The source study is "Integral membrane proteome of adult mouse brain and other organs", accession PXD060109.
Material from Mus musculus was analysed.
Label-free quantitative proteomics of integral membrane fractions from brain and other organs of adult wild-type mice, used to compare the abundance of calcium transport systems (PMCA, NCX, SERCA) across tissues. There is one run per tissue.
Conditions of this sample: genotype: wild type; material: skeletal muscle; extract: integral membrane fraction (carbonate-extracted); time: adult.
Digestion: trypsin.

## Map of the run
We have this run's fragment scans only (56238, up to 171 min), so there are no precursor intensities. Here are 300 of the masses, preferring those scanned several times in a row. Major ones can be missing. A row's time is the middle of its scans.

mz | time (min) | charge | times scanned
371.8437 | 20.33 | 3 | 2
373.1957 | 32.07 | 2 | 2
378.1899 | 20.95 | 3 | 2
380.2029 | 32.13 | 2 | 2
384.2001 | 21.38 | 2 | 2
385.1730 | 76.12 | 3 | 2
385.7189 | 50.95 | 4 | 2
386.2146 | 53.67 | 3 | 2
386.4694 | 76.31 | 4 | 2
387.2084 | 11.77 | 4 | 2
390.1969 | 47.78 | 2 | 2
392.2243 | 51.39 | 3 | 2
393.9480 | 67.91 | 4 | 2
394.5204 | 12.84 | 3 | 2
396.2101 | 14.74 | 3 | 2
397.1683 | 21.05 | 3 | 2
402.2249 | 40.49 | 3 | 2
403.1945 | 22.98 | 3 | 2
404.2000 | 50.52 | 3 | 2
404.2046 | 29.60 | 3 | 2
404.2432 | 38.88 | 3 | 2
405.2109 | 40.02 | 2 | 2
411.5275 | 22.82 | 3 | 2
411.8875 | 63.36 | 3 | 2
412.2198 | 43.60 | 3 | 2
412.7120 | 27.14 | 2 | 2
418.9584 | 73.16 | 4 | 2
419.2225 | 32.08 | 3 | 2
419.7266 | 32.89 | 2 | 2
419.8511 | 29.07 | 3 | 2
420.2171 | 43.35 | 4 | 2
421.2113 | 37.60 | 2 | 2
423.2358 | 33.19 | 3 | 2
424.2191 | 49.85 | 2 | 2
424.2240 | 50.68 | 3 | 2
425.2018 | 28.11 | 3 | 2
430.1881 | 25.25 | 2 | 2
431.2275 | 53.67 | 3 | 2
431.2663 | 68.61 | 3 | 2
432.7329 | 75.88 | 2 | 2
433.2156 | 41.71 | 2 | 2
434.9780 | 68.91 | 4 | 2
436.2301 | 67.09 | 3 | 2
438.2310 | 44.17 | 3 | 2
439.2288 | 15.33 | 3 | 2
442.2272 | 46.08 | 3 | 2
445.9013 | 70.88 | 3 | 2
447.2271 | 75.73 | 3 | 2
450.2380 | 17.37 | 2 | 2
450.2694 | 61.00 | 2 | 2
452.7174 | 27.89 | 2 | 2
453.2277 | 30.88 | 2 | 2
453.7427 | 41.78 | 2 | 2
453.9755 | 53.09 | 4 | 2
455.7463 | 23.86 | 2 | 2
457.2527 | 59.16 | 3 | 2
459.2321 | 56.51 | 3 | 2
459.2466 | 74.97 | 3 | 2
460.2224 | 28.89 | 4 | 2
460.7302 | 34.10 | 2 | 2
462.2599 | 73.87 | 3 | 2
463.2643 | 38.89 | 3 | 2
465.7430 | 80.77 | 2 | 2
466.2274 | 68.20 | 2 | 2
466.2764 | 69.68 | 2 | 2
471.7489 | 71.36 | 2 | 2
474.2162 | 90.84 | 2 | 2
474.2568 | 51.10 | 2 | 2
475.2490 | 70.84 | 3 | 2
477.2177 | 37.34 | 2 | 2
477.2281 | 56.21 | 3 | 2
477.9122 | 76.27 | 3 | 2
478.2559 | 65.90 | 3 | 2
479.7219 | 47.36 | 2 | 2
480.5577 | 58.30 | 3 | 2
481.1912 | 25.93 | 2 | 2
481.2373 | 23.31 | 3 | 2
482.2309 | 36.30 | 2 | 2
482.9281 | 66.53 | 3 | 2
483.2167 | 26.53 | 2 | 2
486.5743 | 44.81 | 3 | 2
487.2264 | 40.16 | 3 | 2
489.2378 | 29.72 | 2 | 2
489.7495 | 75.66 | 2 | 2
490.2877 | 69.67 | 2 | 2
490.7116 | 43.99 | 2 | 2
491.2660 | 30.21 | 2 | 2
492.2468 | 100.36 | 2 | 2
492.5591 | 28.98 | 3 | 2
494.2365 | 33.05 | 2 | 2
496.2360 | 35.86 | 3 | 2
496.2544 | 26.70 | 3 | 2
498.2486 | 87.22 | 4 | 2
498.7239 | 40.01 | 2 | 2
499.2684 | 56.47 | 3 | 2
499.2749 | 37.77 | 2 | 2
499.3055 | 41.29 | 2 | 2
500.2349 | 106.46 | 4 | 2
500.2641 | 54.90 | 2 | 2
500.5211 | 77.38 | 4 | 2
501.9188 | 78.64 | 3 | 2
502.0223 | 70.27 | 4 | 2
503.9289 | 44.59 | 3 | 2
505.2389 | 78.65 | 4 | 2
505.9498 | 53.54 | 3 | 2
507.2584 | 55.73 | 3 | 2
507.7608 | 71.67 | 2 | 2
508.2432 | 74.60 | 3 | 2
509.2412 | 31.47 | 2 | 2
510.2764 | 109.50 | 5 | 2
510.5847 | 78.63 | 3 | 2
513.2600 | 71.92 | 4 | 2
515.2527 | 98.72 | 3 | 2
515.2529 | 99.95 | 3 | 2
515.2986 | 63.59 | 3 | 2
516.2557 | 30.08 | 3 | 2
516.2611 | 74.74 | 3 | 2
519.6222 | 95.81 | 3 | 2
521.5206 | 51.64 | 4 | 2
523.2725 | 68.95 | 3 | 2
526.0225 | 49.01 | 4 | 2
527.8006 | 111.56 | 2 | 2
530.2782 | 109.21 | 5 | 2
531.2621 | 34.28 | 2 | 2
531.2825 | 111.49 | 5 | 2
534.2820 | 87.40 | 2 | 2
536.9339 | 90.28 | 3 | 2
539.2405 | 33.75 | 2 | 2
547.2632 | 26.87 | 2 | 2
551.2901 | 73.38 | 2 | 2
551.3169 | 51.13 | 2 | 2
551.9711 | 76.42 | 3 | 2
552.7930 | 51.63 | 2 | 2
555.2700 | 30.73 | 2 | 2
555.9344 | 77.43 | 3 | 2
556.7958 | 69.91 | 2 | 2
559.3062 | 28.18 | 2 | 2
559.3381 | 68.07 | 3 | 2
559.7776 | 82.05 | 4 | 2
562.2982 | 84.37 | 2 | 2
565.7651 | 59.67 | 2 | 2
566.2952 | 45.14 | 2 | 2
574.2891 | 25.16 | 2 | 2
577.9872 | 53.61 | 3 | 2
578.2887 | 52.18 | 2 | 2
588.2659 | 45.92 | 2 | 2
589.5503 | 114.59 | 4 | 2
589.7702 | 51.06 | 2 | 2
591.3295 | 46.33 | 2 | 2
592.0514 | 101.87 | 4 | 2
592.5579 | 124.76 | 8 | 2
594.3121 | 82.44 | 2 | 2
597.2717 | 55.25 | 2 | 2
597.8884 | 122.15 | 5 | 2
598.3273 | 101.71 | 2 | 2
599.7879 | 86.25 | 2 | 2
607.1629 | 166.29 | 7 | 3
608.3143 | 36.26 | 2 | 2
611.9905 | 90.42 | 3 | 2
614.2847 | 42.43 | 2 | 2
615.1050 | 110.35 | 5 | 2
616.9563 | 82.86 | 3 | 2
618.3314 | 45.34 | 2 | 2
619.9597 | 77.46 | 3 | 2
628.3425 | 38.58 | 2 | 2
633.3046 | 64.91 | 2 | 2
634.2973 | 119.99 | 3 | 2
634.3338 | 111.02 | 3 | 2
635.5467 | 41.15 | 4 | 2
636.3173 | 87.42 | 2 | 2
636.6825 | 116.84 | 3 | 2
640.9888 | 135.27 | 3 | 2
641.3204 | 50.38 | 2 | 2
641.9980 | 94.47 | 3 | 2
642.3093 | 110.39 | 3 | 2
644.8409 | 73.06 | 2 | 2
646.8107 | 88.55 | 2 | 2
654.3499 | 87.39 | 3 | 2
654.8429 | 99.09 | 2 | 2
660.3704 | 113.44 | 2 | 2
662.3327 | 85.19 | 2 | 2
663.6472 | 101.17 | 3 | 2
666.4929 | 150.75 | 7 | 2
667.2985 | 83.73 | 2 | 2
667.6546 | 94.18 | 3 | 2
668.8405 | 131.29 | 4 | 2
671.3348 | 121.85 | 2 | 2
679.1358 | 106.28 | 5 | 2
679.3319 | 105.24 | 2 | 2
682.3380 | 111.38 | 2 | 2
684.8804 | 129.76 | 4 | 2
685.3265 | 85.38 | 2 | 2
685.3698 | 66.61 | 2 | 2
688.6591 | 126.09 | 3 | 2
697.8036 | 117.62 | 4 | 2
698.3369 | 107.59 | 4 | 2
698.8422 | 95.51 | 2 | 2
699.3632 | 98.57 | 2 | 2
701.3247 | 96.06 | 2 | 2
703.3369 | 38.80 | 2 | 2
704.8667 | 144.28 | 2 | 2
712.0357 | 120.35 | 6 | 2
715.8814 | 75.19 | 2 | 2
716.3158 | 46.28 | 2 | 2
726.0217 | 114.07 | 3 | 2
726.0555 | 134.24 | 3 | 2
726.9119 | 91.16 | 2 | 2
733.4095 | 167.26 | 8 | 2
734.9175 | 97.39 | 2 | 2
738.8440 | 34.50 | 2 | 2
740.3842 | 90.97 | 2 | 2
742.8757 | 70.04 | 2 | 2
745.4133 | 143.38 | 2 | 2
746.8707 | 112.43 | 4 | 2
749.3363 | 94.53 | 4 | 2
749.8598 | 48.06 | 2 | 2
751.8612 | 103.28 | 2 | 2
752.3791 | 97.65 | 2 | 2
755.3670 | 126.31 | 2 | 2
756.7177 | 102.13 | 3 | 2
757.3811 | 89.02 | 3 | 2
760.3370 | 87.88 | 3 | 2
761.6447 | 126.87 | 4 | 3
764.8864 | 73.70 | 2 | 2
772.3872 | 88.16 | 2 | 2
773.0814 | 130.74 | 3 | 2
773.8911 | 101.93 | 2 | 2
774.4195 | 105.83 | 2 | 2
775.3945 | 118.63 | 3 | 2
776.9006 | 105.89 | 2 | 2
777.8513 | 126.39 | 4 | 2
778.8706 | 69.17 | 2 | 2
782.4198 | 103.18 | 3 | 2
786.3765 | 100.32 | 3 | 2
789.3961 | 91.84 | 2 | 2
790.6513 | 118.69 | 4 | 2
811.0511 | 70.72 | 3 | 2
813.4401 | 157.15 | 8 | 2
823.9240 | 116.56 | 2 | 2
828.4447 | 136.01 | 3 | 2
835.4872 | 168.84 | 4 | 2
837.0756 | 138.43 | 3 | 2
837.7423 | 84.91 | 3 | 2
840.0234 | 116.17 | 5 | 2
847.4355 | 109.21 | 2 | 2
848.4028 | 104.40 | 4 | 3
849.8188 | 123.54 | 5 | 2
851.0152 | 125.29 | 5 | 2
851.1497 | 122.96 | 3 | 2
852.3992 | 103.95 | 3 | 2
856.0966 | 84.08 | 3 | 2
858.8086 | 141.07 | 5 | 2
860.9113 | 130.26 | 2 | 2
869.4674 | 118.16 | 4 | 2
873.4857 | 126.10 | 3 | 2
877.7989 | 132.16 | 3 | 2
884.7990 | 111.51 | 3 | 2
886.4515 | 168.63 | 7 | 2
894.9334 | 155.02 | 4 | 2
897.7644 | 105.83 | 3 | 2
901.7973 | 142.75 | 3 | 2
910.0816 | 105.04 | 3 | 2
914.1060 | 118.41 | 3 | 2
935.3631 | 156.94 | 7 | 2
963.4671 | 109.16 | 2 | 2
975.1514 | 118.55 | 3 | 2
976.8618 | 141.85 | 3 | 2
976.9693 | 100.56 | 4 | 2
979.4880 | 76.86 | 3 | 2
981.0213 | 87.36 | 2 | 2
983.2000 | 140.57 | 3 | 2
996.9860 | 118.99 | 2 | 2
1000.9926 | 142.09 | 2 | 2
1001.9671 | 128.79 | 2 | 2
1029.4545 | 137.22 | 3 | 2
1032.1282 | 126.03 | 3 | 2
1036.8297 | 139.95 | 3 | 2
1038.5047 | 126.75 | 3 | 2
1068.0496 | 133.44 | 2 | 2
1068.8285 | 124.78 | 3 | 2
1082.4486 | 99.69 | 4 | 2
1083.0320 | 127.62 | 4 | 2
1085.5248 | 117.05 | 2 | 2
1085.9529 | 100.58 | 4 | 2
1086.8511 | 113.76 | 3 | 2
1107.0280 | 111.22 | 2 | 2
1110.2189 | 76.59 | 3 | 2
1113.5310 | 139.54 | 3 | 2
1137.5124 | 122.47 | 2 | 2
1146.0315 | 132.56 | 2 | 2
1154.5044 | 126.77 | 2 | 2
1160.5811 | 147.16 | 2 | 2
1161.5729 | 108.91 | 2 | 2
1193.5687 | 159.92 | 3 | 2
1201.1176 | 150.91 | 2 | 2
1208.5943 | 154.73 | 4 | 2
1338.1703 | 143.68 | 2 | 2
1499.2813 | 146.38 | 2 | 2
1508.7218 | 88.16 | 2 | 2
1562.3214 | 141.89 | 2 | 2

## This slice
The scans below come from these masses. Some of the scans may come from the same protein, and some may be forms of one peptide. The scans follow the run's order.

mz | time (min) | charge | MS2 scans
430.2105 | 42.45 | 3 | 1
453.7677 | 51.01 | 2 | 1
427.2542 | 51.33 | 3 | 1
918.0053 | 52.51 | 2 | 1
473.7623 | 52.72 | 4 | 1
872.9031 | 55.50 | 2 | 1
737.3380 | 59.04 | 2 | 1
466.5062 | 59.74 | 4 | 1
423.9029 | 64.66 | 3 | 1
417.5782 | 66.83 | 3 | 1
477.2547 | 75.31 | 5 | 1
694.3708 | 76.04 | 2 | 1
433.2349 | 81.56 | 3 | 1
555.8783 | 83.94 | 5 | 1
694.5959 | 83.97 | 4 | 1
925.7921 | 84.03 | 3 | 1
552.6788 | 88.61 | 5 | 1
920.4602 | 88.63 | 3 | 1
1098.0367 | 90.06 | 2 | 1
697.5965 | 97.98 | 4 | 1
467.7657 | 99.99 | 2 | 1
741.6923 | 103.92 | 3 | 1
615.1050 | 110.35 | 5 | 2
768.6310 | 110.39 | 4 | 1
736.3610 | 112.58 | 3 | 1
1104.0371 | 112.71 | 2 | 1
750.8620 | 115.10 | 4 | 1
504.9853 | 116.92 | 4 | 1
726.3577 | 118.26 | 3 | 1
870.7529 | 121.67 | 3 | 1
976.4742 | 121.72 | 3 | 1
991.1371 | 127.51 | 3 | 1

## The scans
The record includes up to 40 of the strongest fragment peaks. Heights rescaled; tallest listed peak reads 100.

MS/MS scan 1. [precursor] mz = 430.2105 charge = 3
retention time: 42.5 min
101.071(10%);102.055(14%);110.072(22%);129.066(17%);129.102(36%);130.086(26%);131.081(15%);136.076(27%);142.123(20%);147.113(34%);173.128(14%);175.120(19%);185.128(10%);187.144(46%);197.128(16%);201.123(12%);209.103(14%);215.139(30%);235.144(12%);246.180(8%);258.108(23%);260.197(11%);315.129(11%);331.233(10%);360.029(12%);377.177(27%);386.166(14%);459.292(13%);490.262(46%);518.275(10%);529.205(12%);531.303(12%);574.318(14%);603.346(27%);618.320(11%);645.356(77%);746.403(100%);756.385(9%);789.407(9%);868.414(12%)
Peak assignments: 175.120 is y1 | 618.320 is y5 | 868.414 is y7 | 131.081 is a2 | 102.055 is imm(E) | 136.076 is imm(Y)
Match: SAYVSYDAEKR (strong)

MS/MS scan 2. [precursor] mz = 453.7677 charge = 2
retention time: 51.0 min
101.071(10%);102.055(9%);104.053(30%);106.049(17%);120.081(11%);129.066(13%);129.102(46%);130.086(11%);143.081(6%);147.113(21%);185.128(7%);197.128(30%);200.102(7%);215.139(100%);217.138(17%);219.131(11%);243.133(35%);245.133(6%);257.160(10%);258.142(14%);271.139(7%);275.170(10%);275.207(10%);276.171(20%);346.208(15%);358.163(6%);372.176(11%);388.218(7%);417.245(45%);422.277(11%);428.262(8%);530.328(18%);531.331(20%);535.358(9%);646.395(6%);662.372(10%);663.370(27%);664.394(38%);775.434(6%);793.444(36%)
Peak assignments: 147.113 is y1 | 275.207 is y2 | 422.277 is y3 | 535.358 is y4 | 793.444 is y6 | 243.133 is b2 | 372.176 is b3 | 129.102 is y1-H2O | 130.086 is y1-NH3 | 646.395 is y5-H2O | 775.434 is y6-H2O | 388.218 is y6-H2O^2 | 215.139 is a2 | 276.171 is int. FK | 102.055 is imm(E) | 120.081 is imm(F)
Match: IEEIFKK (very strong)

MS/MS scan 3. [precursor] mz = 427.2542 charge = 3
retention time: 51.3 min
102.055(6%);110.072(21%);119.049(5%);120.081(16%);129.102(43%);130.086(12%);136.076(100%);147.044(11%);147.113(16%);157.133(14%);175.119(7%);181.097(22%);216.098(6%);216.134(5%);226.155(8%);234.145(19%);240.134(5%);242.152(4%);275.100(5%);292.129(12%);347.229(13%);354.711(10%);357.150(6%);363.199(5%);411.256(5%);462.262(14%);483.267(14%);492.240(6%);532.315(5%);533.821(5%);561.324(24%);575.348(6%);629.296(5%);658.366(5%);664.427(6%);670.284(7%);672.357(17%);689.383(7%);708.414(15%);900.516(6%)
Peak assignments: 147.113 is y1 | 234.145 is y2 | 347.229 is y3 | 532.315 is y5 | 533.821 is y9^2 | 129.102 is y1-H2O | 130.086 is y1-NH3 | 216.134 is y2-H2O | 110.072 is imm(H)
Match: GGVHVK[+57.0215]LANLSK (very weak); or GGVH[+57.0215]VKLANLSK (very weak)
Same sequence; the site is what is uncertain.

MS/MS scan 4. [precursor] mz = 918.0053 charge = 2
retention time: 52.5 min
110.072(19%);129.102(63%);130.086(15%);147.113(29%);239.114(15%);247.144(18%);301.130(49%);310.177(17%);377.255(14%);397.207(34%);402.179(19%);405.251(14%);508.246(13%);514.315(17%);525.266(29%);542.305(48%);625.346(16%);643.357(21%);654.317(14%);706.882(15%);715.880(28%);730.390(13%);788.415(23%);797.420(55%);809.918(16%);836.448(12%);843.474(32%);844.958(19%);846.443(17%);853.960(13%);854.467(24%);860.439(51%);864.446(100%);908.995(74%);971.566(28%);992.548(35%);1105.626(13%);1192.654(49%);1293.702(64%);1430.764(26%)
Peak assignments: 147.113 is y1 | 310.177 is y2 | 397.207 is y3 | 525.266 is y4 | 654.317 is y5 | 864.446 is y7 | 992.548 is y8 | 1105.626 is y9 | 1192.654 is y10 | 1293.702 is y11 | 1430.764 is y12 | 715.880 is y12^2 | 797.420 is y13^2 | 853.960 is y14^2 | 405.251 is b3 | 542.305 is b4 | 643.357 is b5 | 730.390 is b6 | 843.474 is b7 | 971.566 is b8 | 844.958 is b14^2 | 129.102 is y1-H2O | 130.086 is y1-NH3 | 508.246 is y4-NH3 | 846.443 is y7-H2O | 706.882 is y12-H2O^2 | 788.415 is y13-H2O^2 | 625.346 is b5-H2O | 836.448 is b14-NH3^2 | 377.255 is a3 | 514.315 is a4 | 908.995 is p-H2O^2 | 239.114 is int. HT | 301.130 is int. YH | 402.179 is int. YHT | 110.072 is imm(H) | 854.467 is y14^2 13C
Match: KIYHTSIKPLEQSYK (very strong)

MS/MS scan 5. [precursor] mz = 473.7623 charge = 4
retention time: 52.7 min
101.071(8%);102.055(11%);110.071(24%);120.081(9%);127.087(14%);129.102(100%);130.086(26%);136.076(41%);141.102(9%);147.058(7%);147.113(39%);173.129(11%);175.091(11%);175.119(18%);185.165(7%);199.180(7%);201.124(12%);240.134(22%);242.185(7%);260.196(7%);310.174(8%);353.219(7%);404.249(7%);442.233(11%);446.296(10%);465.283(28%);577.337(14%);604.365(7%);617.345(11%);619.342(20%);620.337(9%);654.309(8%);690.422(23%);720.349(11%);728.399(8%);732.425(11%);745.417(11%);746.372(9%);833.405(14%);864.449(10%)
Peak assignments: 147.113 is y1 | 310.174 is y2 | 654.309 is y5 | 864.449 is y7 | 242.185 is b2 | 129.102 is y1-H2O | 130.086 is y1-NH3 | 101.071 is imm(Q) | 102.055 is imm(E) | 110.071 is imm(H) | 136.076 is imm(Y)
Match: KIYHTSIK[+57.0215]PLEQSYK (very weak); or KIYH[+57.0215]TSIKPLEQSYK (very weak)
Same sequence; the site is what is uncertain.

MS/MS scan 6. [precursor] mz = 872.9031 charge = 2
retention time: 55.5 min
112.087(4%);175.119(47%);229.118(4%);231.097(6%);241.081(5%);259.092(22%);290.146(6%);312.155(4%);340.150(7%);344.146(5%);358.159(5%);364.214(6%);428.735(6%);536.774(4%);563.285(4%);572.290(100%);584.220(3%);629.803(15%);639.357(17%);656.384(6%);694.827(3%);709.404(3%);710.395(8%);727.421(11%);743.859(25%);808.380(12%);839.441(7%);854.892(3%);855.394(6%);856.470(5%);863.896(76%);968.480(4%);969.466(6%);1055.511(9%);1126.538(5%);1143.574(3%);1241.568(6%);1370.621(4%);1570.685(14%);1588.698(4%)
Peak assignments: 175.119 is y1 | 290.146 is y2 | 656.384 is y5 | 727.421 is y6 | 856.470 is y7 | 428.735 is y7^2 | 536.774 is y9^2 | 1143.574 is y10 | 572.290 is y10^2 | 629.803 is y11^2 | 743.859 is y13^2 | 808.380 is y14^2 | 259.092 is b2 | 358.159 is b3 | 1570.685 is b14 | 639.357 is y5-NH3 | 709.404 is y6-H2O | 710.395 is y6-NH3 | 839.441 is y7-NH3 | 968.480 is y8-NH3 | 1055.511 is y9-NH3 | 1126.538 is y10-NH3 | 563.285 is y10-H2O^2 | 1241.568 is y11-NH3 | 1370.621 is y12-NH3 | 241.081 is b2-H2O | 340.150 is b3-H2O | 584.220 is b5-H2O | 231.097 is a2 | 863.896 is p-H2O^2 | 229.118 is int. EV | 344.146 is int. VED | 112.087 is imm(R-NH3)
Match: EEVEDASEEAPLRDR (very strong)

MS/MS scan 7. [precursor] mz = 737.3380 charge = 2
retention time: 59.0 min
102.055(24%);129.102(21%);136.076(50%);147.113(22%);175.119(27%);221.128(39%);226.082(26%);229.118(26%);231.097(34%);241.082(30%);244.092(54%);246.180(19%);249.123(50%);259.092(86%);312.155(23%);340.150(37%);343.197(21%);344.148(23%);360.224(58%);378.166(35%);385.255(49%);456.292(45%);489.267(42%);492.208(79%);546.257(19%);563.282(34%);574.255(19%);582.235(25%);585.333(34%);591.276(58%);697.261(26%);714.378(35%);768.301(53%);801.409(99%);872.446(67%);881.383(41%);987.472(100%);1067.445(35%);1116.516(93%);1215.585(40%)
Compared with scan 6, this peptide measures about 271.13 Da lighter. The peaks in common include that scan's b2 and y1. Shifted by that mass: scan 6's y5 to 385.255 (y3 here), y6 to 456.292 (y4 here), y7 to 585.333 (y5 here), y10 to 872.446 (y8 here).
Peak assignments: 175.119 is y1 | 385.255 is y3 | 456.292 is y4 | 585.333 is y5 | 714.378 is y6 | 801.409 is y7 | 872.446 is y8 | 987.472 is y9 | 1116.516 is y10 | 1215.585 is y11 | 259.092 is b2 | 241.082 is b2-H2O | 340.150 is b3-H2O | 102.055 is a1 | 231.097 is a2 | 229.118 is int. EV | 344.148 is int. VED
Match: EEVEDASEEAPLR (very strong)

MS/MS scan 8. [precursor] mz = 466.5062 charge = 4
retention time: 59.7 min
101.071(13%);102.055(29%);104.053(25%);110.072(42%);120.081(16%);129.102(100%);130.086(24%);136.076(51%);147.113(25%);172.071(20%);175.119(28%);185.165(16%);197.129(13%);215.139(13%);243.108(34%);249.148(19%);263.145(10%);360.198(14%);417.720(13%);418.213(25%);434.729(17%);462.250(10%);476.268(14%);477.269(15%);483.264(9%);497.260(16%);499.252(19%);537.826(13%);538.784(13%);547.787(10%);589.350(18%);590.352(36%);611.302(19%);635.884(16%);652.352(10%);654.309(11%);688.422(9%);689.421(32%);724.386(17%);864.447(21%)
Peak assignments: 147.113 is y1 | 654.309 is y5 | 864.447 is y7 | 130.086 is y1-NH3 | 129.102 is a1 | 462.250 is p-NH3^4 | 101.071 is imm(Q) | 102.055 is imm(E) | 110.072 is imm(H) | 136.076 is imm(Y)
Match: K[+27.9949]IYHTSIKPLEQSYK (very weak); or KIYHTS[+27.9949]IKPLEQSYK (very weak); or KIYHT[+27.9949]SIKPLEQSYK (very weak)
Same sequence; the site is what is uncertain.

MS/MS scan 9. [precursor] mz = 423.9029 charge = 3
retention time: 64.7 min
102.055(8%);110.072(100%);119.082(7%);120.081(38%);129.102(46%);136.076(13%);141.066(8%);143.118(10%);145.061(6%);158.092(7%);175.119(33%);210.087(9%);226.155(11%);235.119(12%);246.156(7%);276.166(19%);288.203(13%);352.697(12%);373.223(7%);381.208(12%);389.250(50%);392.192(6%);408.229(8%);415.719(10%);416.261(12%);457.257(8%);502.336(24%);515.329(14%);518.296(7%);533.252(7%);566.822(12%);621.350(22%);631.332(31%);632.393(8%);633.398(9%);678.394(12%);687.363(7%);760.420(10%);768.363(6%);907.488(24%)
Peak assignments: 175.119 is y1 | 276.166 is y2 | 389.250 is y3 | 502.336 is y4 | 760.420 is y6 | 907.488 is y7 | 518.296 is y8^2 | 566.822 is y9^2 | 235.119 is b2 | 768.363 is b6 | 158.092 is y1-NH3 | 226.155 is int. PK | 373.223 is int. PKF | 102.055 is imm(E) | 110.072 is imm(H) | 120.081 is imm(F)
Match: HPKFEEILTR (very strong)

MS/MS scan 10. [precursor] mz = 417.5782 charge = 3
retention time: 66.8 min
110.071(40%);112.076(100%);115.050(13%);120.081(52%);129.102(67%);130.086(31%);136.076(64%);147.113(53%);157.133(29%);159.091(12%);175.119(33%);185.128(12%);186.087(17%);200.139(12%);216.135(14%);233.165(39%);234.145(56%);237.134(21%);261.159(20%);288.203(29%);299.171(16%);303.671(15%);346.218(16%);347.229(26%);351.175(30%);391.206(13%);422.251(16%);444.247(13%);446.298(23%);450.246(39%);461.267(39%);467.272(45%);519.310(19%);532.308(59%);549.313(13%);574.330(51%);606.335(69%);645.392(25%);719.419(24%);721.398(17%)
Peak assignments: 147.113 is y1 | 234.145 is y2 | 347.229 is y3 | 461.267 is y4 | 532.308 is y5 | 645.392 is y6 | 519.310 is y9^2 | 115.050 is b2 | 351.175 is b4 | 450.246 is b5 | 606.335 is b6 | 303.671 is b6^2 | 719.419 is b7 | 129.102 is y1-H2O | 130.086 is y1-NH3 | 216.135 is y2-H2O | 444.247 is y4-NH3 | 422.251 is a5 | 157.133 is int. LA-CO | 185.128 is int. LA | 186.087 is int. AN | 237.134 is int. VH | 299.171 is int. LAN | 110.071 is imm(H)
Match: GGVHVK[+27.9949]LANLSK (strong)

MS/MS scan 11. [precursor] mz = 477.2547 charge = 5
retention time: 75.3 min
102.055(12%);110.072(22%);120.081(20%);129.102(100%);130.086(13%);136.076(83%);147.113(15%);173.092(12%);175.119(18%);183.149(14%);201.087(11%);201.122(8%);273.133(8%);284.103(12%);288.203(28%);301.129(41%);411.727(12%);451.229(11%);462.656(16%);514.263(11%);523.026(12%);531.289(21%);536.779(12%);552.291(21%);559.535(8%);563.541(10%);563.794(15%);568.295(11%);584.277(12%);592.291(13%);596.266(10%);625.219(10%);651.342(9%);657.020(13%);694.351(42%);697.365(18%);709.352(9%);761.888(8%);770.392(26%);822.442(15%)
Peak assignments: 175.119 is y1 | 288.203 is y2 | 531.289 is y4 | 694.351 is y5 | 822.442 is y6 | 411.727 is y6^2 | 536.779 is y8^2 | 770.392 is y12^2 | 657.020 is y16^3 | 514.263 is y4-NH3 | 592.291 is y9-NH3^2 | 761.888 is y12-NH3^2 | 584.277 is b5-H2O | 697.365 is b6-H2O | 201.122 is int. SI | 273.133 is int. YH-CO | 301.129 is int. YH | 102.055 is imm(E) | 110.072 is imm(H) | 136.076 is imm(Y)
Match: IYHTSIKPLEQSYKYNELR (strong)

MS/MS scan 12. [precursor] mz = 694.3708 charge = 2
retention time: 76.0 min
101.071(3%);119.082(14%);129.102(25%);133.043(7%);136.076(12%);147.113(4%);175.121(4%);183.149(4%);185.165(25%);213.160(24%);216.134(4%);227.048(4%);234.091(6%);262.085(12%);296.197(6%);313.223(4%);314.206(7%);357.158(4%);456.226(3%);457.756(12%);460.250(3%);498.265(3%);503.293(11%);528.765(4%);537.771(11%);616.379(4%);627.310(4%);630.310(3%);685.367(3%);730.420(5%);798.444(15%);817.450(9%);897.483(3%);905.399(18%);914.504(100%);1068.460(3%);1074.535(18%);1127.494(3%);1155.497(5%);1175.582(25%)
Peak assignments: 175.121 is y1 | 503.293 is y5 | 616.379 is y6 | 730.420 is y7 | 817.450 is y8 | 914.504 is y9 | 457.756 is y9^2 | 1074.535 is y10 | 537.771 is y10^2 | 1175.582 is y11 | 213.160 is b2 | 314.206 is b3 | 897.483 is y9-NH3 | 528.765 is y10-H2O^2 | 296.197 is b3-H2O | 456.226 is b4-H2O | 185.165 is a2 | 685.367 is p-H2O^2 | 234.091 is int. TC[+57.0215]-CO | 262.085 is int. TC[+57.0215] | 133.043 is imm(C(cam))
Match: VLTC[+57.0215]PSNLGTGLR (very strong)

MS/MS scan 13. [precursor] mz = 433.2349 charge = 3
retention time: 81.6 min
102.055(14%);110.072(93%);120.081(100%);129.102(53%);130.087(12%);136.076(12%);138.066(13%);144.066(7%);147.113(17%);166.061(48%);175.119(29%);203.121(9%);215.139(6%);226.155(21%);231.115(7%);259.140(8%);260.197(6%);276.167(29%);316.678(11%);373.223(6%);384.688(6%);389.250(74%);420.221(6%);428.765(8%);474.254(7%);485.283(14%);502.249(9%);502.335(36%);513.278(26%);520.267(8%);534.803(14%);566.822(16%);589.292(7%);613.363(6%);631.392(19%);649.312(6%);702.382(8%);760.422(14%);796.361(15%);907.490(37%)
Relative to scan 9, this peptide measures about 28.00 Da heavier. Shared peaks include scan 9's y1, y2, y3, y4, y6, y7 and y9^2. Shifted by that mass: that scan's b6 to 796.361.
Peak assignments: 175.119 is y1 | 276.167 is y2 | 389.250 is y3 | 502.335 is y4 | 760.422 is y6 | 907.490 is y7 | 566.822 is y9^2 | 166.061 is b1 | 796.361 is b6 | 259.140 is y2-NH3 | 613.363 is y5-H2O | 520.267 is b4-H2O | 649.312 is b5-H2O | 138.066 is a1 | 215.139 is int. LT | 226.155 is int. PK | 373.223 is int. PKF | 102.055 is imm(E) | 110.072 is imm(H) | 120.081 is imm(F)
Match: [+27.9949]-HPKFEEILTR (strong)

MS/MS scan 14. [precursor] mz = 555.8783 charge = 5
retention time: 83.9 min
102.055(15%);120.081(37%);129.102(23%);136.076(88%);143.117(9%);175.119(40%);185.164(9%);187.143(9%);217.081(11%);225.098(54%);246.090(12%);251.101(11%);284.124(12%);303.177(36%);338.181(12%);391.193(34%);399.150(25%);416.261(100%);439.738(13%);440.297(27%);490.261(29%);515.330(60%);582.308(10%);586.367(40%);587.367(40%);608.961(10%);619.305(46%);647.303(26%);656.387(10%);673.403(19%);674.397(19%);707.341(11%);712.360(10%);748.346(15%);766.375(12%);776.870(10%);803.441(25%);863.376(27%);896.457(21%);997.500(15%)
Peak assignments: 175.119 is y1 | 303.177 is y2 | 416.261 is y3 | 515.330 is y4 | 586.367 is y5 | 673.403 is y6 | 225.098 is b2 | 338.181 is b3 | 707.341 is b12^2 | 608.961 is b16^3 | 647.303 is b17^3 | 251.101 is int. YS | 284.124 is int. PAD | 399.150 is int. PADD | 102.055 is imm(E) | 136.076 is imm(Y)
Match: SHIDKTLM[+15.9949]LNEDKPADDYSAVLQR (strong)

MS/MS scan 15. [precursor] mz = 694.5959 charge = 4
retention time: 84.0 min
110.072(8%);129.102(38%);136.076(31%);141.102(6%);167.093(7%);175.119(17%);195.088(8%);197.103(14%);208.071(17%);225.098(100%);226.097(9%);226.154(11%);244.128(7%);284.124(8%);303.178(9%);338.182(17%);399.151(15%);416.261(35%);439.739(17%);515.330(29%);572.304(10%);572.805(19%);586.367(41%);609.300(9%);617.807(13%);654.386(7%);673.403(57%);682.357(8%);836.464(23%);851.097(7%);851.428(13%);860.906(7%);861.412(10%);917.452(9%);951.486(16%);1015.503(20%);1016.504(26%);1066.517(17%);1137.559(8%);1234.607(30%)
The same neutral mass as scan 14, in a different charge state and at about the same time. The peaks in common include scan 14's b2, b3, y1, y2, y3, y4, y5 and y6.
Peak assignments: 175.119 is y1 | 303.178 is y2 | 416.261 is y3 | 515.330 is y4 | 586.367 is y5 | 673.403 is y6 | 836.464 is y7 | 951.486 is y8 | 1066.517 is y9 | 1137.559 is y10 | 1234.607 is y11 | 617.807 is y11^2 | 860.906 is y15^2 | 917.452 is y16^2 | 851.097 is y22^3 | 225.098 is b2 | 338.182 is b3 | 682.357 is b6 | 609.300 is y11-NH3^2 | 197.103 is a2 | 226.154 is int. KP | 244.128 is int. DK | 284.124 is int. PAD | 399.151 is int. PADD | 110.072 is imm(H) | 136.076 is imm(Y) | 851.428 is y22^3 13C | 861.412 is y15^2 13C
Match: SHIDKTLM[+15.9949]LNEDKPADDYSAVLQR (very strong)

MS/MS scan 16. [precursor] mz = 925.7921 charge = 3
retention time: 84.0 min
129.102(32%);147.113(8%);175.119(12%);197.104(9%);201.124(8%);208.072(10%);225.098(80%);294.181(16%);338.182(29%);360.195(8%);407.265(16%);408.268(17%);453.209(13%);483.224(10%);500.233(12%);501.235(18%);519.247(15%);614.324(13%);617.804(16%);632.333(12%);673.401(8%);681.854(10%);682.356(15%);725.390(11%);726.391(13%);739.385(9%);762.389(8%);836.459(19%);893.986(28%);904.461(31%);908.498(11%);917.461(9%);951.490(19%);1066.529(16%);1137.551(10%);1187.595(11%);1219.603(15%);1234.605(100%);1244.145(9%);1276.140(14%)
The same neutral mass as scan 15, at another charge and at about the same time. Recurring here: scan 15's y1, y6, y7, y8, y10, y11, y11^2 and y16^2.
Peak assignments: 175.119 is y1 | 673.401 is y6 | 836.459 is y7 | 951.490 is y8 | 1137.551 is y10 | 1234.605 is y11 | 617.804 is y11^2 | 681.854 is y12^2 | 917.461 is y16^2 | 1219.603 is y21^2 | 1276.140 is y22^2 | 225.098 is b2 | 338.182 is b3 | 453.209 is b4 | 682.356 is b6 | 1187.595 is y21-CH4SO^2 | 1244.145 is y22-CH4SO^2 | 762.389 is b13-H2O^2 | 197.104 is a2 | 904.461 is p-CH4SO^3
Match: SHIDKTLM[+15.9949]LNEDKPADDYSAVLQR (very strong)

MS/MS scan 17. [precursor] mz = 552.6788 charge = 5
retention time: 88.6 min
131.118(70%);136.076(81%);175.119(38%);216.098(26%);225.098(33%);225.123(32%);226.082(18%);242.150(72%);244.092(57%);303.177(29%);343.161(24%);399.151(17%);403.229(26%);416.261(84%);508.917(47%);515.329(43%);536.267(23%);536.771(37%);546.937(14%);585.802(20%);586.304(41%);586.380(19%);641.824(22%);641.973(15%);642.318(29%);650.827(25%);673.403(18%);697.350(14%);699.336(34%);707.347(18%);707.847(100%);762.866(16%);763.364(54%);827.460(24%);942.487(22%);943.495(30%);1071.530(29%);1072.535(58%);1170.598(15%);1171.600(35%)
Compared with scan 16, this peptide measures about 16.00 Da lighter. Shared peaks include scan 16's b2, y1 and y6.
Peak assignments: 175.119 is y1 | 303.177 is y2 | 416.261 is y3 | 515.329 is y4 | 673.403 is y6 | 225.098 is b2 | 641.824 is b11^2 | 699.336 is b12^2 | 641.973 is b17^3 | 399.151 is int. PADD | 136.076 is imm(Y)
Match: SHIDKTLMLNEDKPADDYSAVLQR (strong)

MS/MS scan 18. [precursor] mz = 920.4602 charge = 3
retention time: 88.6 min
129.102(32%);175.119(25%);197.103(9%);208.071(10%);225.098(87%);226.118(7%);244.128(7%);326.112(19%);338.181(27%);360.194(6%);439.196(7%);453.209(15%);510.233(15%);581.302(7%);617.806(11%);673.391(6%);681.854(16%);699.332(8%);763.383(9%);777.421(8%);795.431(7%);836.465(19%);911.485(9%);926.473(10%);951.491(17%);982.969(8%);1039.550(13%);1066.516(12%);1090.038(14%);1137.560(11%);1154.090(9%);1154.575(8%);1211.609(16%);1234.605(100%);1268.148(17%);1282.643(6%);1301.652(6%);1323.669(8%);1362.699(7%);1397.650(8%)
Same neutral mass as scan 17, at another charge and at about the same time. The peaks in common include scan 17's b2, b12^2, y1 and y6.
Peak assignments: 175.119 is y1 | 673.391 is y6 | 836.465 is y7 | 951.491 is y8 | 1066.516 is y9 | 1137.560 is y10 | 1234.605 is y11 | 617.806 is y11^2 | 1362.699 is y12 | 681.854 is y12^2 | 982.969 is y17^2 | 1090.038 is y19^2 | 1154.090 is y20^2 | 1211.609 is y21^2 | 1268.148 is y22^2 | 225.098 is b2 | 338.181 is b3 | 453.209 is b4 | 581.302 is b5 | 795.431 is b7 | 926.473 is b8 | 1039.550 is b9 | 1282.643 is b11 | 699.332 is b12^2 | 763.383 is b13^2 | 777.421 is b7-H2O | 197.103 is a2 | 244.128 is int. DK
Match: SHIDKTLMLNEDKPADDYSAVLQR (very strong)

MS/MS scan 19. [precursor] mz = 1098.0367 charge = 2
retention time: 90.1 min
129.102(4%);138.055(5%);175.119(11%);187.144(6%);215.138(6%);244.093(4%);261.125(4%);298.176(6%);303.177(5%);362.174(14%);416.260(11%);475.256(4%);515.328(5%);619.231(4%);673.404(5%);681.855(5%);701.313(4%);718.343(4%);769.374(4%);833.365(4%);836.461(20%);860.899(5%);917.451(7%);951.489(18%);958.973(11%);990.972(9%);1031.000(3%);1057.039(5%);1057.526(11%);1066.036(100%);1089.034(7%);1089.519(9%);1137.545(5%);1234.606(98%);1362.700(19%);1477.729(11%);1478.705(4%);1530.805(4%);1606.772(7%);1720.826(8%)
Relative to scan 16, this peptide measures about 580.30 Da lighter. Recurring here: that scan's y1, y6, y7, y8, y10, y11, y12^2 and y16^2.
Peak assignments: 175.119 is y1 | 303.177 is y2 | 416.260 is y3 | 515.328 is y4 | 673.404 is y6 | 836.461 is y7 | 951.489 is y8 | 1137.545 is y10 | 1234.606 is y11 | 1362.700 is y12 | 681.855 is y12^2 | 1477.729 is y13 | 1606.772 is y14 | 1720.826 is y15 | 860.899 is y15^2 | 917.451 is y16^2 | 990.972 is y17^2 | 215.138 is b2 | 362.174 is b3 | 475.256 is b4 | 718.343 is b6 | 833.365 is b7 | 958.973 is y17-CH4SO^2 | 298.176 is b3-CH4SO | 701.313 is b6-NH3 | 769.374 is b7-CH4SO | 187.144 is a2 | 1066.036 is p-CH4SO^2 | 1089.034 is p-H2O^2 | 1089.519 is p-NH3^2 | 244.093 is int. NE | 261.125 is int. LM[+15.9949]
Match: TLM[+15.9949]LNEDKPADDYSAVLQR (very strong)

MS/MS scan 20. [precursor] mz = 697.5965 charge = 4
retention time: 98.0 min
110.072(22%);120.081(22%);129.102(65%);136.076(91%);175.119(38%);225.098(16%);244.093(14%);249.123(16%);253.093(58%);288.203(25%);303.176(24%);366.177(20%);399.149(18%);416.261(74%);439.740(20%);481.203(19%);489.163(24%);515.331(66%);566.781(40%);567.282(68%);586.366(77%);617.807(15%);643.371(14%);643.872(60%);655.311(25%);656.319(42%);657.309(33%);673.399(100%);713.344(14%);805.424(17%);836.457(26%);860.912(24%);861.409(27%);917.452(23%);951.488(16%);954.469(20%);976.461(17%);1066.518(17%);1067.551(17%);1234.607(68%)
Against scan 18, this peptide measures about 28.00 Da heavier. Shared peaks include that scan's y1, y6, y7, y8, y9, y11 and y11^2. Moved by the same mass: that scan's b2 to 253.093, b3 to 366.177, b4 to 481.203, b8 to 954.469, b9 to 1067.551.
Peak assignments: 175.119 is y1 | 303.176 is y2 | 416.261 is y3 | 515.331 is y4 | 586.366 is y5 | 673.399 is y6 | 836.457 is y7 | 951.488 is y8 | 1066.518 is y9 | 1234.607 is y11 | 617.807 is y11^2 | 860.912 is y15^2 | 917.452 is y16^2 | 253.093 is b2 | 366.177 is b3 | 481.203 is b4 | 954.469 is b8 | 1067.551 is b9 | 713.344 is b12^2 | 976.461 is b17^2 | 805.424 is b7-H2O | 225.098 is a2 | 244.093 is int. NE | 399.149 is int. PADD | 110.072 is imm(H) | 136.076 is imm(Y) | 861.409 is y15^2 13C
Match: [+27.9949]-SHIDKTLMLNEDKPADDYSAVLQR (moderate); or S[+27.9949]HIDKTLMLNEDKPADDYSAVLQR (very weak)
Same sequence; the site is what is uncertain.

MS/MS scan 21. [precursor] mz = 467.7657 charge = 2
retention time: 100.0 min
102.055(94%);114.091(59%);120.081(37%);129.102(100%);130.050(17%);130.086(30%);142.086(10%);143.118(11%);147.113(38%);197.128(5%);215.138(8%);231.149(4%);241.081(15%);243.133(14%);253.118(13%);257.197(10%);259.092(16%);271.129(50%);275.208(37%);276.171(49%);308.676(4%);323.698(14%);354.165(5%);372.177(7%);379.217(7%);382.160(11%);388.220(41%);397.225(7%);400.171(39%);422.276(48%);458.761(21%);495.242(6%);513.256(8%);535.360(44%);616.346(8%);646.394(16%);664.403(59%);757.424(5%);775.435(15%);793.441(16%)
Against scan 2, this peptide measures about 28.00 Da heavier. The peaks in common include that scan's y1, y2, y3, y4 and y6. Shifted by that mass: scan 2's b2 to 271.129, b3 to 400.171.
Peak assignments: 147.113 is y1 | 275.208 is y2 | 422.276 is y3 | 535.360 is y4 | 664.403 is y5 | 793.441 is y6 | 397.225 is y6^2 | 142.086 is b1 | 271.129 is b2 | 400.171 is b3 | 513.256 is b4 | 129.102 is y1-H2O | 130.086 is y1-NH3 | 257.197 is y2-H2O | 646.394 is y5-H2O | 323.698 is y5-H2O^2 | 775.435 is y6-H2O | 388.220 is y6-H2O^2 | 253.118 is b2-H2O | 382.160 is b3-H2O | 495.242 is b4-H2O | 114.091 is a1 | 243.133 is a2 | 372.177 is a3 | 458.761 is p-H2O^2 | 241.081 is int. EE-H2O | 259.092 is int. EE | 276.171 is int. FK | 102.055 is imm(E) | 120.081 is imm(F)
Match: [+27.9949]-IEEIFKK (strong)

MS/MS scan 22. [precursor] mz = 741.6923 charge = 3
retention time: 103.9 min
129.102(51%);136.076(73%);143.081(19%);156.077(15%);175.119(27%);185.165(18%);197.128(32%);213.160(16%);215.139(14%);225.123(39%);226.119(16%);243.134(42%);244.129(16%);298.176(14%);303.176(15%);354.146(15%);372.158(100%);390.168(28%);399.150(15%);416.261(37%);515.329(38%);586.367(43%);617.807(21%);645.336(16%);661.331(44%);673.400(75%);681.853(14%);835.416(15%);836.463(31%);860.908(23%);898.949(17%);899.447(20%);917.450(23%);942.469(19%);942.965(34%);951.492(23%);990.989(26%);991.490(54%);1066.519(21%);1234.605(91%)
Compared with scan 19, the neutral mass is about 28.00 Da heavier. Recurring here: scan 19's y4, y6, y7, y8, y11, y12^2, y15^2 and y16^2. Shifted by that mass: scan 19's b2 to 243.134, b3 to 390.168.
Peak assignments: 175.119 is y1 | 303.176 is y2 | 416.261 is y3 | 515.329 is y4 | 586.367 is y5 | 673.400 is y6 | 836.463 is y7 | 951.492 is y8 | 1066.519 is y9 | 1234.605 is y11 | 617.807 is y11^2 | 681.853 is y12^2 | 860.908 is y15^2 | 917.450 is y16^2 | 243.134 is b2 | 390.168 is b3 | 225.123 is b2-H2O | 372.158 is b3-H2O | 215.139 is a2 | 185.165 is int. VL-CO | 213.160 is int. VL | 244.129 is int. DK | 399.150 is int. PADD | 136.076 is imm(Y)
Match: [+27.9949]-TLM[+15.9949]LNEDKPADDYSAVLQR (strong)

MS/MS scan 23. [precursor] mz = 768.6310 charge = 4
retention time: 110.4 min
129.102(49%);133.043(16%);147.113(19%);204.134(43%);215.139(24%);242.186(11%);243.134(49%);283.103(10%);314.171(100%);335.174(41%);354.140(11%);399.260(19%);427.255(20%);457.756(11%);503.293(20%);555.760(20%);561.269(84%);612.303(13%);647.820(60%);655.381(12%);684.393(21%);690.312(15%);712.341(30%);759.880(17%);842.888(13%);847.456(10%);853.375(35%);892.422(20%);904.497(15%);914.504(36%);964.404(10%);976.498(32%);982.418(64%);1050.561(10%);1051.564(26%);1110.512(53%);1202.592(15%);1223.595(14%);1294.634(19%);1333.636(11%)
Compared with scan 12, the neutral mass is about 1683.77 Da heavier. Recurring here: scan 12's y5, y9 and y9^2.
Peak assignments: 503.293 is y5 | 914.504 is y9 | 457.756 is y9^2 | 842.888 is b14^2 | 892.422 is b15^2 | 133.043 is imm(C(cam))
Match: KAGHPFM[+15.9949]WNEHLGYVLTC[+57.0215]PSNLGTGLR (weak)

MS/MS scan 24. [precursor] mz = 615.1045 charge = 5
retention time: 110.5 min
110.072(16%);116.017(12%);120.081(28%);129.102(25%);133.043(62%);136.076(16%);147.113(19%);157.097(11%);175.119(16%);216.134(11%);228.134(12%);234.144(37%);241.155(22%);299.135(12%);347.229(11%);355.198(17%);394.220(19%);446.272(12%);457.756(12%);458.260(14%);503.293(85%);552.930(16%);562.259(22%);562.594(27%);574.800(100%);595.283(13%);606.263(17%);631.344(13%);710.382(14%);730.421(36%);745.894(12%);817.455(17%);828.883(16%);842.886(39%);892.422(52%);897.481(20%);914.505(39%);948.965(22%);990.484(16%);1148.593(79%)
Compared with scan 12, the neutral mass is about 1683.76 Da heavier. Recurring here: that scan's y1, y5, y7, y8, y9 and y9^2.
Peak assignments: 175.119 is y1 | 446.272 is y4 | 503.293 is y5 | 730.421 is y7 | 817.455 is y8 | 914.505 is y9 | 457.756 is y9^2 | 394.220 is b4 | 842.886 is b14^2 | 562.259 is b14^3 | 892.422 is b15^2 | 595.283 is b15^3 | 948.965 is b16^2 | 897.481 is y9-NH3 | 120.081 is b3-H2O^2 | 990.484 is b17-H2O^2 | 228.134 is int. NL | 299.135 is int. PSN | 110.072 is imm(H) | 133.043 is imm(C(cam)) | 136.076 is imm(Y) | 562.594 is b14^3 13C
Match: KAGHPFM[+15.9949]WNEHLGYVLTC[+57.0215]PSNLGTGLR (strong)

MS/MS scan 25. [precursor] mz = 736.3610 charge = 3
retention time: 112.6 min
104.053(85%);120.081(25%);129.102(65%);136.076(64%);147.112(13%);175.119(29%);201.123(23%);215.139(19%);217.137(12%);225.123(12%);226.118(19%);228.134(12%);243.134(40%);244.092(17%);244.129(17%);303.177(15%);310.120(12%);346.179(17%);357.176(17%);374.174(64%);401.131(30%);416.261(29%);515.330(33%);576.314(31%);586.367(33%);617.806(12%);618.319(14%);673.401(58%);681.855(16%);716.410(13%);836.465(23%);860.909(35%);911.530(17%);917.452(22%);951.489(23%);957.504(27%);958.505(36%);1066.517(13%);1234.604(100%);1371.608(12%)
Against scan 22, the neutral mass is about 15.99 Da lighter. Shared peaks include that scan's y7, y8, y9, y11, y11^2, y12^2, y15^2 and y16^2. Moved by the same mass: scan 22's b3 to 374.174.
Peak assignments: 175.119 is y1 | 303.177 is y2 | 416.261 is y3 | 515.330 is y4 | 586.367 is y5 | 673.401 is y6 | 836.465 is y7 | 951.489 is y8 | 1066.517 is y9 | 1234.604 is y11 | 617.806 is y11^2 | 681.855 is y12^2 | 860.909 is y15^2 | 917.452 is y16^2 | 243.134 is b2 | 374.174 is b3 | 1371.608 is b12 | 225.123 is b2-H2O | 215.139 is a2 | 346.179 is a3 | 228.134 is int. LN | 244.092 is int. NE | 244.129 is int. DK | 357.176 is int. LNE | 104.053 is imm(M) | 136.076 is imm(Y)
Match: [+27.9949]-TLMLNEDKPADDYSAVLQR (strong)

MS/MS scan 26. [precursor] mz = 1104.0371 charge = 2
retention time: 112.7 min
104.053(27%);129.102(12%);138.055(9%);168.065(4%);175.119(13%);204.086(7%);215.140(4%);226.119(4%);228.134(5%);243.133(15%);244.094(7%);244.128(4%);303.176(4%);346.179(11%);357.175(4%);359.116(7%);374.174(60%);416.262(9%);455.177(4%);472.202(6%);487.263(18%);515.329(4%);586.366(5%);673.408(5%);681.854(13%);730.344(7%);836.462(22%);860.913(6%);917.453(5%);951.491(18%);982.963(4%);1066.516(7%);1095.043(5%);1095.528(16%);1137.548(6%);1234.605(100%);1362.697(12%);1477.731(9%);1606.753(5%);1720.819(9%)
The same neutral mass as scan 25, in a different charge state and at about the same time. Recurring here: scan 25's y5, y7, y8, y9, y11, y12^2, y15^2 and y16^2.
Peak assignments: 175.119 is y1 | 303.176 is y2 | 416.262 is y3 | 515.329 is y4 | 586.366 is y5 | 836.462 is y7 | 951.491 is y8 | 1066.516 is y9 | 1137.548 is y10 | 1234.605 is y11 | 1362.697 is y12 | 681.854 is y12^2 | 1477.731 is y13 | 1606.753 is y14 | 1720.819 is y15 | 860.913 is y15^2 | 917.453 is y16^2 | 982.963 is y17^2 | 243.133 is b2 | 374.174 is b3 | 487.263 is b4 | 730.344 is b6 | 215.140 is a2 | 346.179 is a3 | 1095.043 is p-H2O^2 | 1095.528 is p-NH3^2 | 228.134 is int. LN | 244.094 is int. NE | 244.128 is int. DK | 357.175 is int. LNE | 359.116 is int. NED | 472.202 is int. LNED | 104.053 is imm(M)
Match: [+27.9949]-TLMLNEDKPADDYSAVLQR (strong)

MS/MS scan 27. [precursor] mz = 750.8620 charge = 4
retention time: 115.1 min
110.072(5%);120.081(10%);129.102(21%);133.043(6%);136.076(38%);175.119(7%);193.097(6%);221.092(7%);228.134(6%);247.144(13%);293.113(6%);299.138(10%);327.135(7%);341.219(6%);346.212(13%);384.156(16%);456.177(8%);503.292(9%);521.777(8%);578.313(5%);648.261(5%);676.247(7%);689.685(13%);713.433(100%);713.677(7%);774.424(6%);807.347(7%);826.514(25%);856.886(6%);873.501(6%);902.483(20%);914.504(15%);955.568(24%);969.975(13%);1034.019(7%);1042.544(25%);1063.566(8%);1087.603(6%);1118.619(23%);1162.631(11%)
Peak assignments: 175.119 is y1 | 503.292 is y5 | 914.504 is y9 | 807.347 is b13^2 | 856.886 is b14^2 | 110.072 is imm(H) | 120.081 is imm(F) | 133.043 is imm(C(cam)) | 136.076 is imm(Y)
Match: AGH[+57.0215]PFM[+15.9949]WNEHLGYVLTC[+57.0215]PSNLGTGLR (very weak); or AGHPFM[+15.9949]WNEH[+57.0215]LGYVLTC[+57.0215]PSNLGTGLR (very weak)
Same sequence; the site is what is uncertain.

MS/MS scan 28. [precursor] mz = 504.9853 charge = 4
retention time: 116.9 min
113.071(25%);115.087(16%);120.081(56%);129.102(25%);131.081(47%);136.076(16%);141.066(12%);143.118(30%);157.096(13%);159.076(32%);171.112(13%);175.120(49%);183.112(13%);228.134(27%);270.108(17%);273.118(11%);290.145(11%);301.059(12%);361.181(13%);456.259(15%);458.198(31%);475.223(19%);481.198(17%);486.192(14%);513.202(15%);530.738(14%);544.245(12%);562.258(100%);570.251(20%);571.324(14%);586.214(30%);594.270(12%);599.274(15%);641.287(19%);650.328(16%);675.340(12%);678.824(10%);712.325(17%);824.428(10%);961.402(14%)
Peak assignments: 175.120 is y1 | 290.145 is y2 | 361.181 is y3 | 475.223 is y4 | 562.258 is y5 | 675.340 is y6 | 961.402 is y8 | 481.198 is y8^2 | 530.738 is y9^2 | 159.076 is b2 | 273.118 is b4 | 458.198 is y4-NH3 | 544.245 is y5-H2O | 141.066 is b2-H2O | 570.251 is b7-H2O | 641.287 is b8-H2O | 712.325 is b9-H2O | 131.081 is a2 | 129.102 is int. GV-CO | 143.118 is int. AV-CO | 157.096 is int. GV | 171.112 is int. AV | 228.134 is int. AVG | 120.081 is imm(F)
Match: GTGGVDTAAVGAVFDISNADR with an aluminium ion in place of three protons (+23.958 Da) (unlocalised) (strong)

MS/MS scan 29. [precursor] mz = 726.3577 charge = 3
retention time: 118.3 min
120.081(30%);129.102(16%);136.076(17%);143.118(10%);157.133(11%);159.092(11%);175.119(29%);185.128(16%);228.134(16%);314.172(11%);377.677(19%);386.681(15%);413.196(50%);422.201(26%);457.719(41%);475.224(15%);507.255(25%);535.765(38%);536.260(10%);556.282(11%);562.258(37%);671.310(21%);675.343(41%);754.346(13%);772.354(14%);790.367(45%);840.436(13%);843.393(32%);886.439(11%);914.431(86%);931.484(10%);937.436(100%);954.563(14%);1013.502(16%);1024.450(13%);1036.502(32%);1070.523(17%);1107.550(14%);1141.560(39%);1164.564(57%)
Relative to scan 28, the neutral mass is about 160.14 Da heavier. The peaks in common include scan 28's y1, y4, y5 and y6.
Peak assignments: 175.119 is y1 | 475.224 is y4 | 562.258 is y5 | 675.343 is y6 | 790.367 is y7 | 937.436 is y8 | 1036.502 is y9 | 1107.550 is y10 | 1164.564 is y11 | 556.282 is b6 | 671.310 is b7 | 772.354 is b8 | 386.681 is b8^2 | 843.393 is b9 | 422.201 is b9^2 | 914.431 is b10 | 457.719 is b10^2 | 1013.502 is b11 | 507.255 is b11^2 | 1070.523 is b12 | 535.765 is b12^2 | 1141.560 is b13 | 754.346 is b8-H2O | 377.677 is b8-H2O^2 | 413.196 is b9-H2O^2 | 886.439 is a10 | 228.134 is int. AVG | 120.081 is imm(F)
Match: [+27.9949]-RGTGGVDTAAVGAVFDISNADR (weak); or RGT[+27.9949]GGVDTAAVGAVFDISNADR (very weak)
Same sequence; the site is what is uncertain.

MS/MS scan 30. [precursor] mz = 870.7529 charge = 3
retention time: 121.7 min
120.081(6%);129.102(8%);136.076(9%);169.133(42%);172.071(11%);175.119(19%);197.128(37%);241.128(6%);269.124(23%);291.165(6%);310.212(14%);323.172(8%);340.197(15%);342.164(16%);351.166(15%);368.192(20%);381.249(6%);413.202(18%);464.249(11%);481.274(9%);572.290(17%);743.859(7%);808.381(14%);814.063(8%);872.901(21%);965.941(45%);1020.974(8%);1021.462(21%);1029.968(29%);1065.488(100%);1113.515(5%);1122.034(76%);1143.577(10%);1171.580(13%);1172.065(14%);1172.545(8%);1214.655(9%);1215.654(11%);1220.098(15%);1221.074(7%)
Against scan 6, this peptide measures about 865.45 Da heavier. Recurring here: scan 6's y1, y10, y10^2, y13^2 and y14^2.
Peak assignments: 175.119 is y1 | 1143.577 is y10 | 572.290 is y10^2 | 743.859 is y13^2 | 808.381 is y14^2 | 872.901 is y15^2 | 965.941 is y16^2 | 1029.968 is y17^2 | 1065.488 is y18^2 | 1122.034 is y19^2 | 1220.098 is y21^2 | 172.071 is b2 | 269.124 is b3 | 368.192 is b4 | 481.274 is b5 | 1020.974 is y17-H2O^2 | 1021.462 is y17-NH3^2 | 1113.515 is y19-NH3^2 | 351.166 is b4-NH3 | 464.249 is b5-NH3 | 241.128 is a3 | 340.197 is a4 | 169.133 is int. PV-CO | 197.128 is int. PV | 310.212 is int. PVI | 381.249 is int. PVIA
Match: GNPVIAQWEEVEDASEEAPLRDR (very strong)

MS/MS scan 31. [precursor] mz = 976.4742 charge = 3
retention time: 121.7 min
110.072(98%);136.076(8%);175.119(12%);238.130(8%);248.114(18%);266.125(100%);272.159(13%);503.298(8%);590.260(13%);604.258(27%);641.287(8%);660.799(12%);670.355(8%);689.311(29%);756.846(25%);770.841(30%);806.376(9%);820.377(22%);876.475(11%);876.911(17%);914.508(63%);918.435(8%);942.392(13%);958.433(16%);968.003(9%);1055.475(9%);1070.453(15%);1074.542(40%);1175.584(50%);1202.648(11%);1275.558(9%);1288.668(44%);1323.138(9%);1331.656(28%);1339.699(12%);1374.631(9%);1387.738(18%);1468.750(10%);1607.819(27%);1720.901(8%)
Relative to scan 12, this peptide measures about 1539.67 Da heavier. The peaks in common include that scan's y1, y5, y9, y10 and y11.
Peak assignments: 175.119 is y1 | 503.298 is y5 | 914.508 is y9 | 1074.542 is y10 | 1175.584 is y11 | 1288.668 is y12 | 1387.738 is y13 | 1607.819 is y15 | 1720.901 is y16 | 1331.656 is y23^2 | 266.125 is b3 | 641.287 is b6 | 1070.453 is b9 | 604.258 is b10^2 | 660.799 is b11^2 | 689.311 is b12^2 | 770.841 is b13^2 | 820.377 is b14^2 | 876.911 is b15^2 | 1323.138 is y23-NH3^2 | 248.114 is b3-H2O | 918.435 is b16-H2O^2 | 238.130 is a3 | 272.159 is int. LGT | 110.072 is imm(H) | 136.076 is imm(Y)
Match: AGHPFMWNEHLGYVLTC[+57.0215]PSNLGTGLR (very strong)

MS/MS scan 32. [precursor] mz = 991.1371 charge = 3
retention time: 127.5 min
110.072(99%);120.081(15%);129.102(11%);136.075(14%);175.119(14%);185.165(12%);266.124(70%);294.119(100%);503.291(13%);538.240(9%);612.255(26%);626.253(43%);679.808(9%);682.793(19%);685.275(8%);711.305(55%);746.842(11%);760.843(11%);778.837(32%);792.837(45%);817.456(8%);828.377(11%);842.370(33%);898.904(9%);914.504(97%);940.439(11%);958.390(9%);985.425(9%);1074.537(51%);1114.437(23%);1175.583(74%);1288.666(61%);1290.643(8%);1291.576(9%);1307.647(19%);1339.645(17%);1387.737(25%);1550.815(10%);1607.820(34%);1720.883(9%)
Compared with scan 31, this peptide measures about 43.99 Da heavier. Recurring here: that scan's y1, y5, y9, y10, y11, y12, y13 and y15. Moved by the same mass, divided by the ion's charge: scan 31's b6 to 685.275, b9 to 1114.437, b10^2 to 626.253, b11^2 to 682.793, b12^2 to 711.305.
Peak assignments: 175.119 is y1 | 503.291 is y5 | 817.456 is y8 | 914.504 is y9 | 1074.537 is y10 | 1175.583 is y11 | 1288.666 is y12 | 1387.737 is y13 | 1607.820 is y15 | 1339.645 is y23^2 | 294.119 is b3 | 538.240 is b5 | 685.275 is b6 | 1114.437 is b9 | 626.253 is b10^2 | 682.793 is b11^2 | 711.305 is b12^2 | 792.837 is b13^2 | 842.370 is b14^2 | 1307.647 is y23-CH4SO^2 | 940.439 is b16-H2O^2 | 266.124 is a3 | 110.072 is imm(H) | 120.081 is imm(F) | 136.075 is imm(Y)
Match: [+27.9949]-AGHPFM[+15.9949]WNEHLGYVLTC[+57.0215]PSNLGTGLR (strong)

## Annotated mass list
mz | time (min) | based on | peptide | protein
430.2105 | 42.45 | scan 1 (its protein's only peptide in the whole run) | SAYVSYDAEKR | Tmem106b (rests on one peptide)
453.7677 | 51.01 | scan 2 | IEEIFKK | Ckm
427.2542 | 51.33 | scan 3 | GGVHVK[+57.0215]LANLSK (only a guess) | Ckm, if the peptide is right
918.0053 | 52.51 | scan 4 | KIYHTSIKPLEQSYK | Srl
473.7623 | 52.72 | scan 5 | KIYHTSIK[+57.0215]PLEQSYK (only a guess) | Srl, if the peptide is right
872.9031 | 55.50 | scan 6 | EEVEDASEEAPLRDR | a variant or close relative of Srl
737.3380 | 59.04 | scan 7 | EEVEDASEEAPLR | a variant or close relative of Srl
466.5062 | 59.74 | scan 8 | K[+27.9949]IYHTSIKPLEQSYK (only a guess) | Srl, if the peptide is right
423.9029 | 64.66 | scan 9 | HPKFEEILTR | Ckm
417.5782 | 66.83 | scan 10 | GGVHVK[+27.9949]LANLSK | Ckm
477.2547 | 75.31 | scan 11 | IYHTSIKPLEQSYKYNELR | Srl
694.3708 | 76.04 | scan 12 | VLTC[+57.0215]PSNLGTGLR | Ckm
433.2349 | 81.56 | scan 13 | [+27.9949]-HPKFEEILTR | Ckm
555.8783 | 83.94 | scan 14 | SHIDKTLM[+15.9949]LNEDKPADDYSAVLQR | Srl
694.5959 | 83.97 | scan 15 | SHIDKTLM[+15.9949]LNEDKPADDYSAVLQR | Srl
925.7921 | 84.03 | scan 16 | SHIDKTLM[+15.9949]LNEDKPADDYSAVLQR | Srl
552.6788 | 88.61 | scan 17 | SHIDKTLMLNEDKPADDYSAVLQR | Srl
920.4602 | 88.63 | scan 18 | SHIDKTLMLNEDKPADDYSAVLQR | Srl
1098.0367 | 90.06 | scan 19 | TLM[+15.9949]LNEDKPADDYSAVLQR | Srl
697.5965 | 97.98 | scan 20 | [+27.9949]-SHIDKTLMLNEDKPADDYSAVLQR (site uncertain) | Srl
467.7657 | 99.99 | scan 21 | [+27.9949]-IEEIFKK | Ckm
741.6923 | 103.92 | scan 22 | [+27.9949]-TLM[+15.9949]LNEDKPADDYSAVLQR | Srl
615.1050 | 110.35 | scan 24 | KAGHPFM[+15.9949]WNEHLGYVLTC[+57.0215]PSNLGTGLR | Ckm
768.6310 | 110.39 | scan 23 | KAGHPFM[+15.9949]WNEHLGYVLTC[+57.0215]PSNLGTGLR (uncertain) | Ckm, if the peptide is right
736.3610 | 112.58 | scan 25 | [+27.9949]-TLMLNEDKPADDYSAVLQR | Srl
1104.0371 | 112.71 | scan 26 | [+27.9949]-TLMLNEDKPADDYSAVLQR | Srl
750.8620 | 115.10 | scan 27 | AGH[+57.0215]PFM[+15.9949]WNEHLGYVLTC[+57.0215]PSNLGTGLR (only a guess) | Ckm, if the peptide is right
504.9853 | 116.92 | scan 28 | GTGGVDTAAVGAVFDISNADR with an aluminium ion in place of three protons (+23.958 Da); the site is not settled | Ckm
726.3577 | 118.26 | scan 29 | [+27.9949]-RGTGGVDTAAVGAVFDISNADR (uncertain) | Ckm, if the peptide is right
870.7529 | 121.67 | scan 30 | GNPVIAQWEEVEDASEEAPLRDR | a variant or close relative of Srl
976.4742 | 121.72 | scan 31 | AGHPFMWNEHLGYVLTC[+57.0215]PSNLGTGLR | Ckm
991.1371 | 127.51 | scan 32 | [+27.9949]-AGHPFM[+15.9949]WNEHLGYVLTC[+57.0215]PSNLGTGLR | Ckm

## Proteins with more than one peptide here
- Scans 2, 9, 10, 12, 13, 21, 24, 28, 31 and 32: 7 peptides of Creatine kinase M-type (Ckm, P07310). These scans cover residues 260-314 and 321-341 of its 381 residues. Scans 3, 23, 27 and 29 may belong here too.
- Scans 4, 6, 7, 11, 14, 15, 16, 17, 18, 19, 20, 22, 25, 26 and 30: 7 peptides of Sarcalumenin (Srl, Q7TQ48) or of its close relatives. Scans 5 and 8 may belong here too.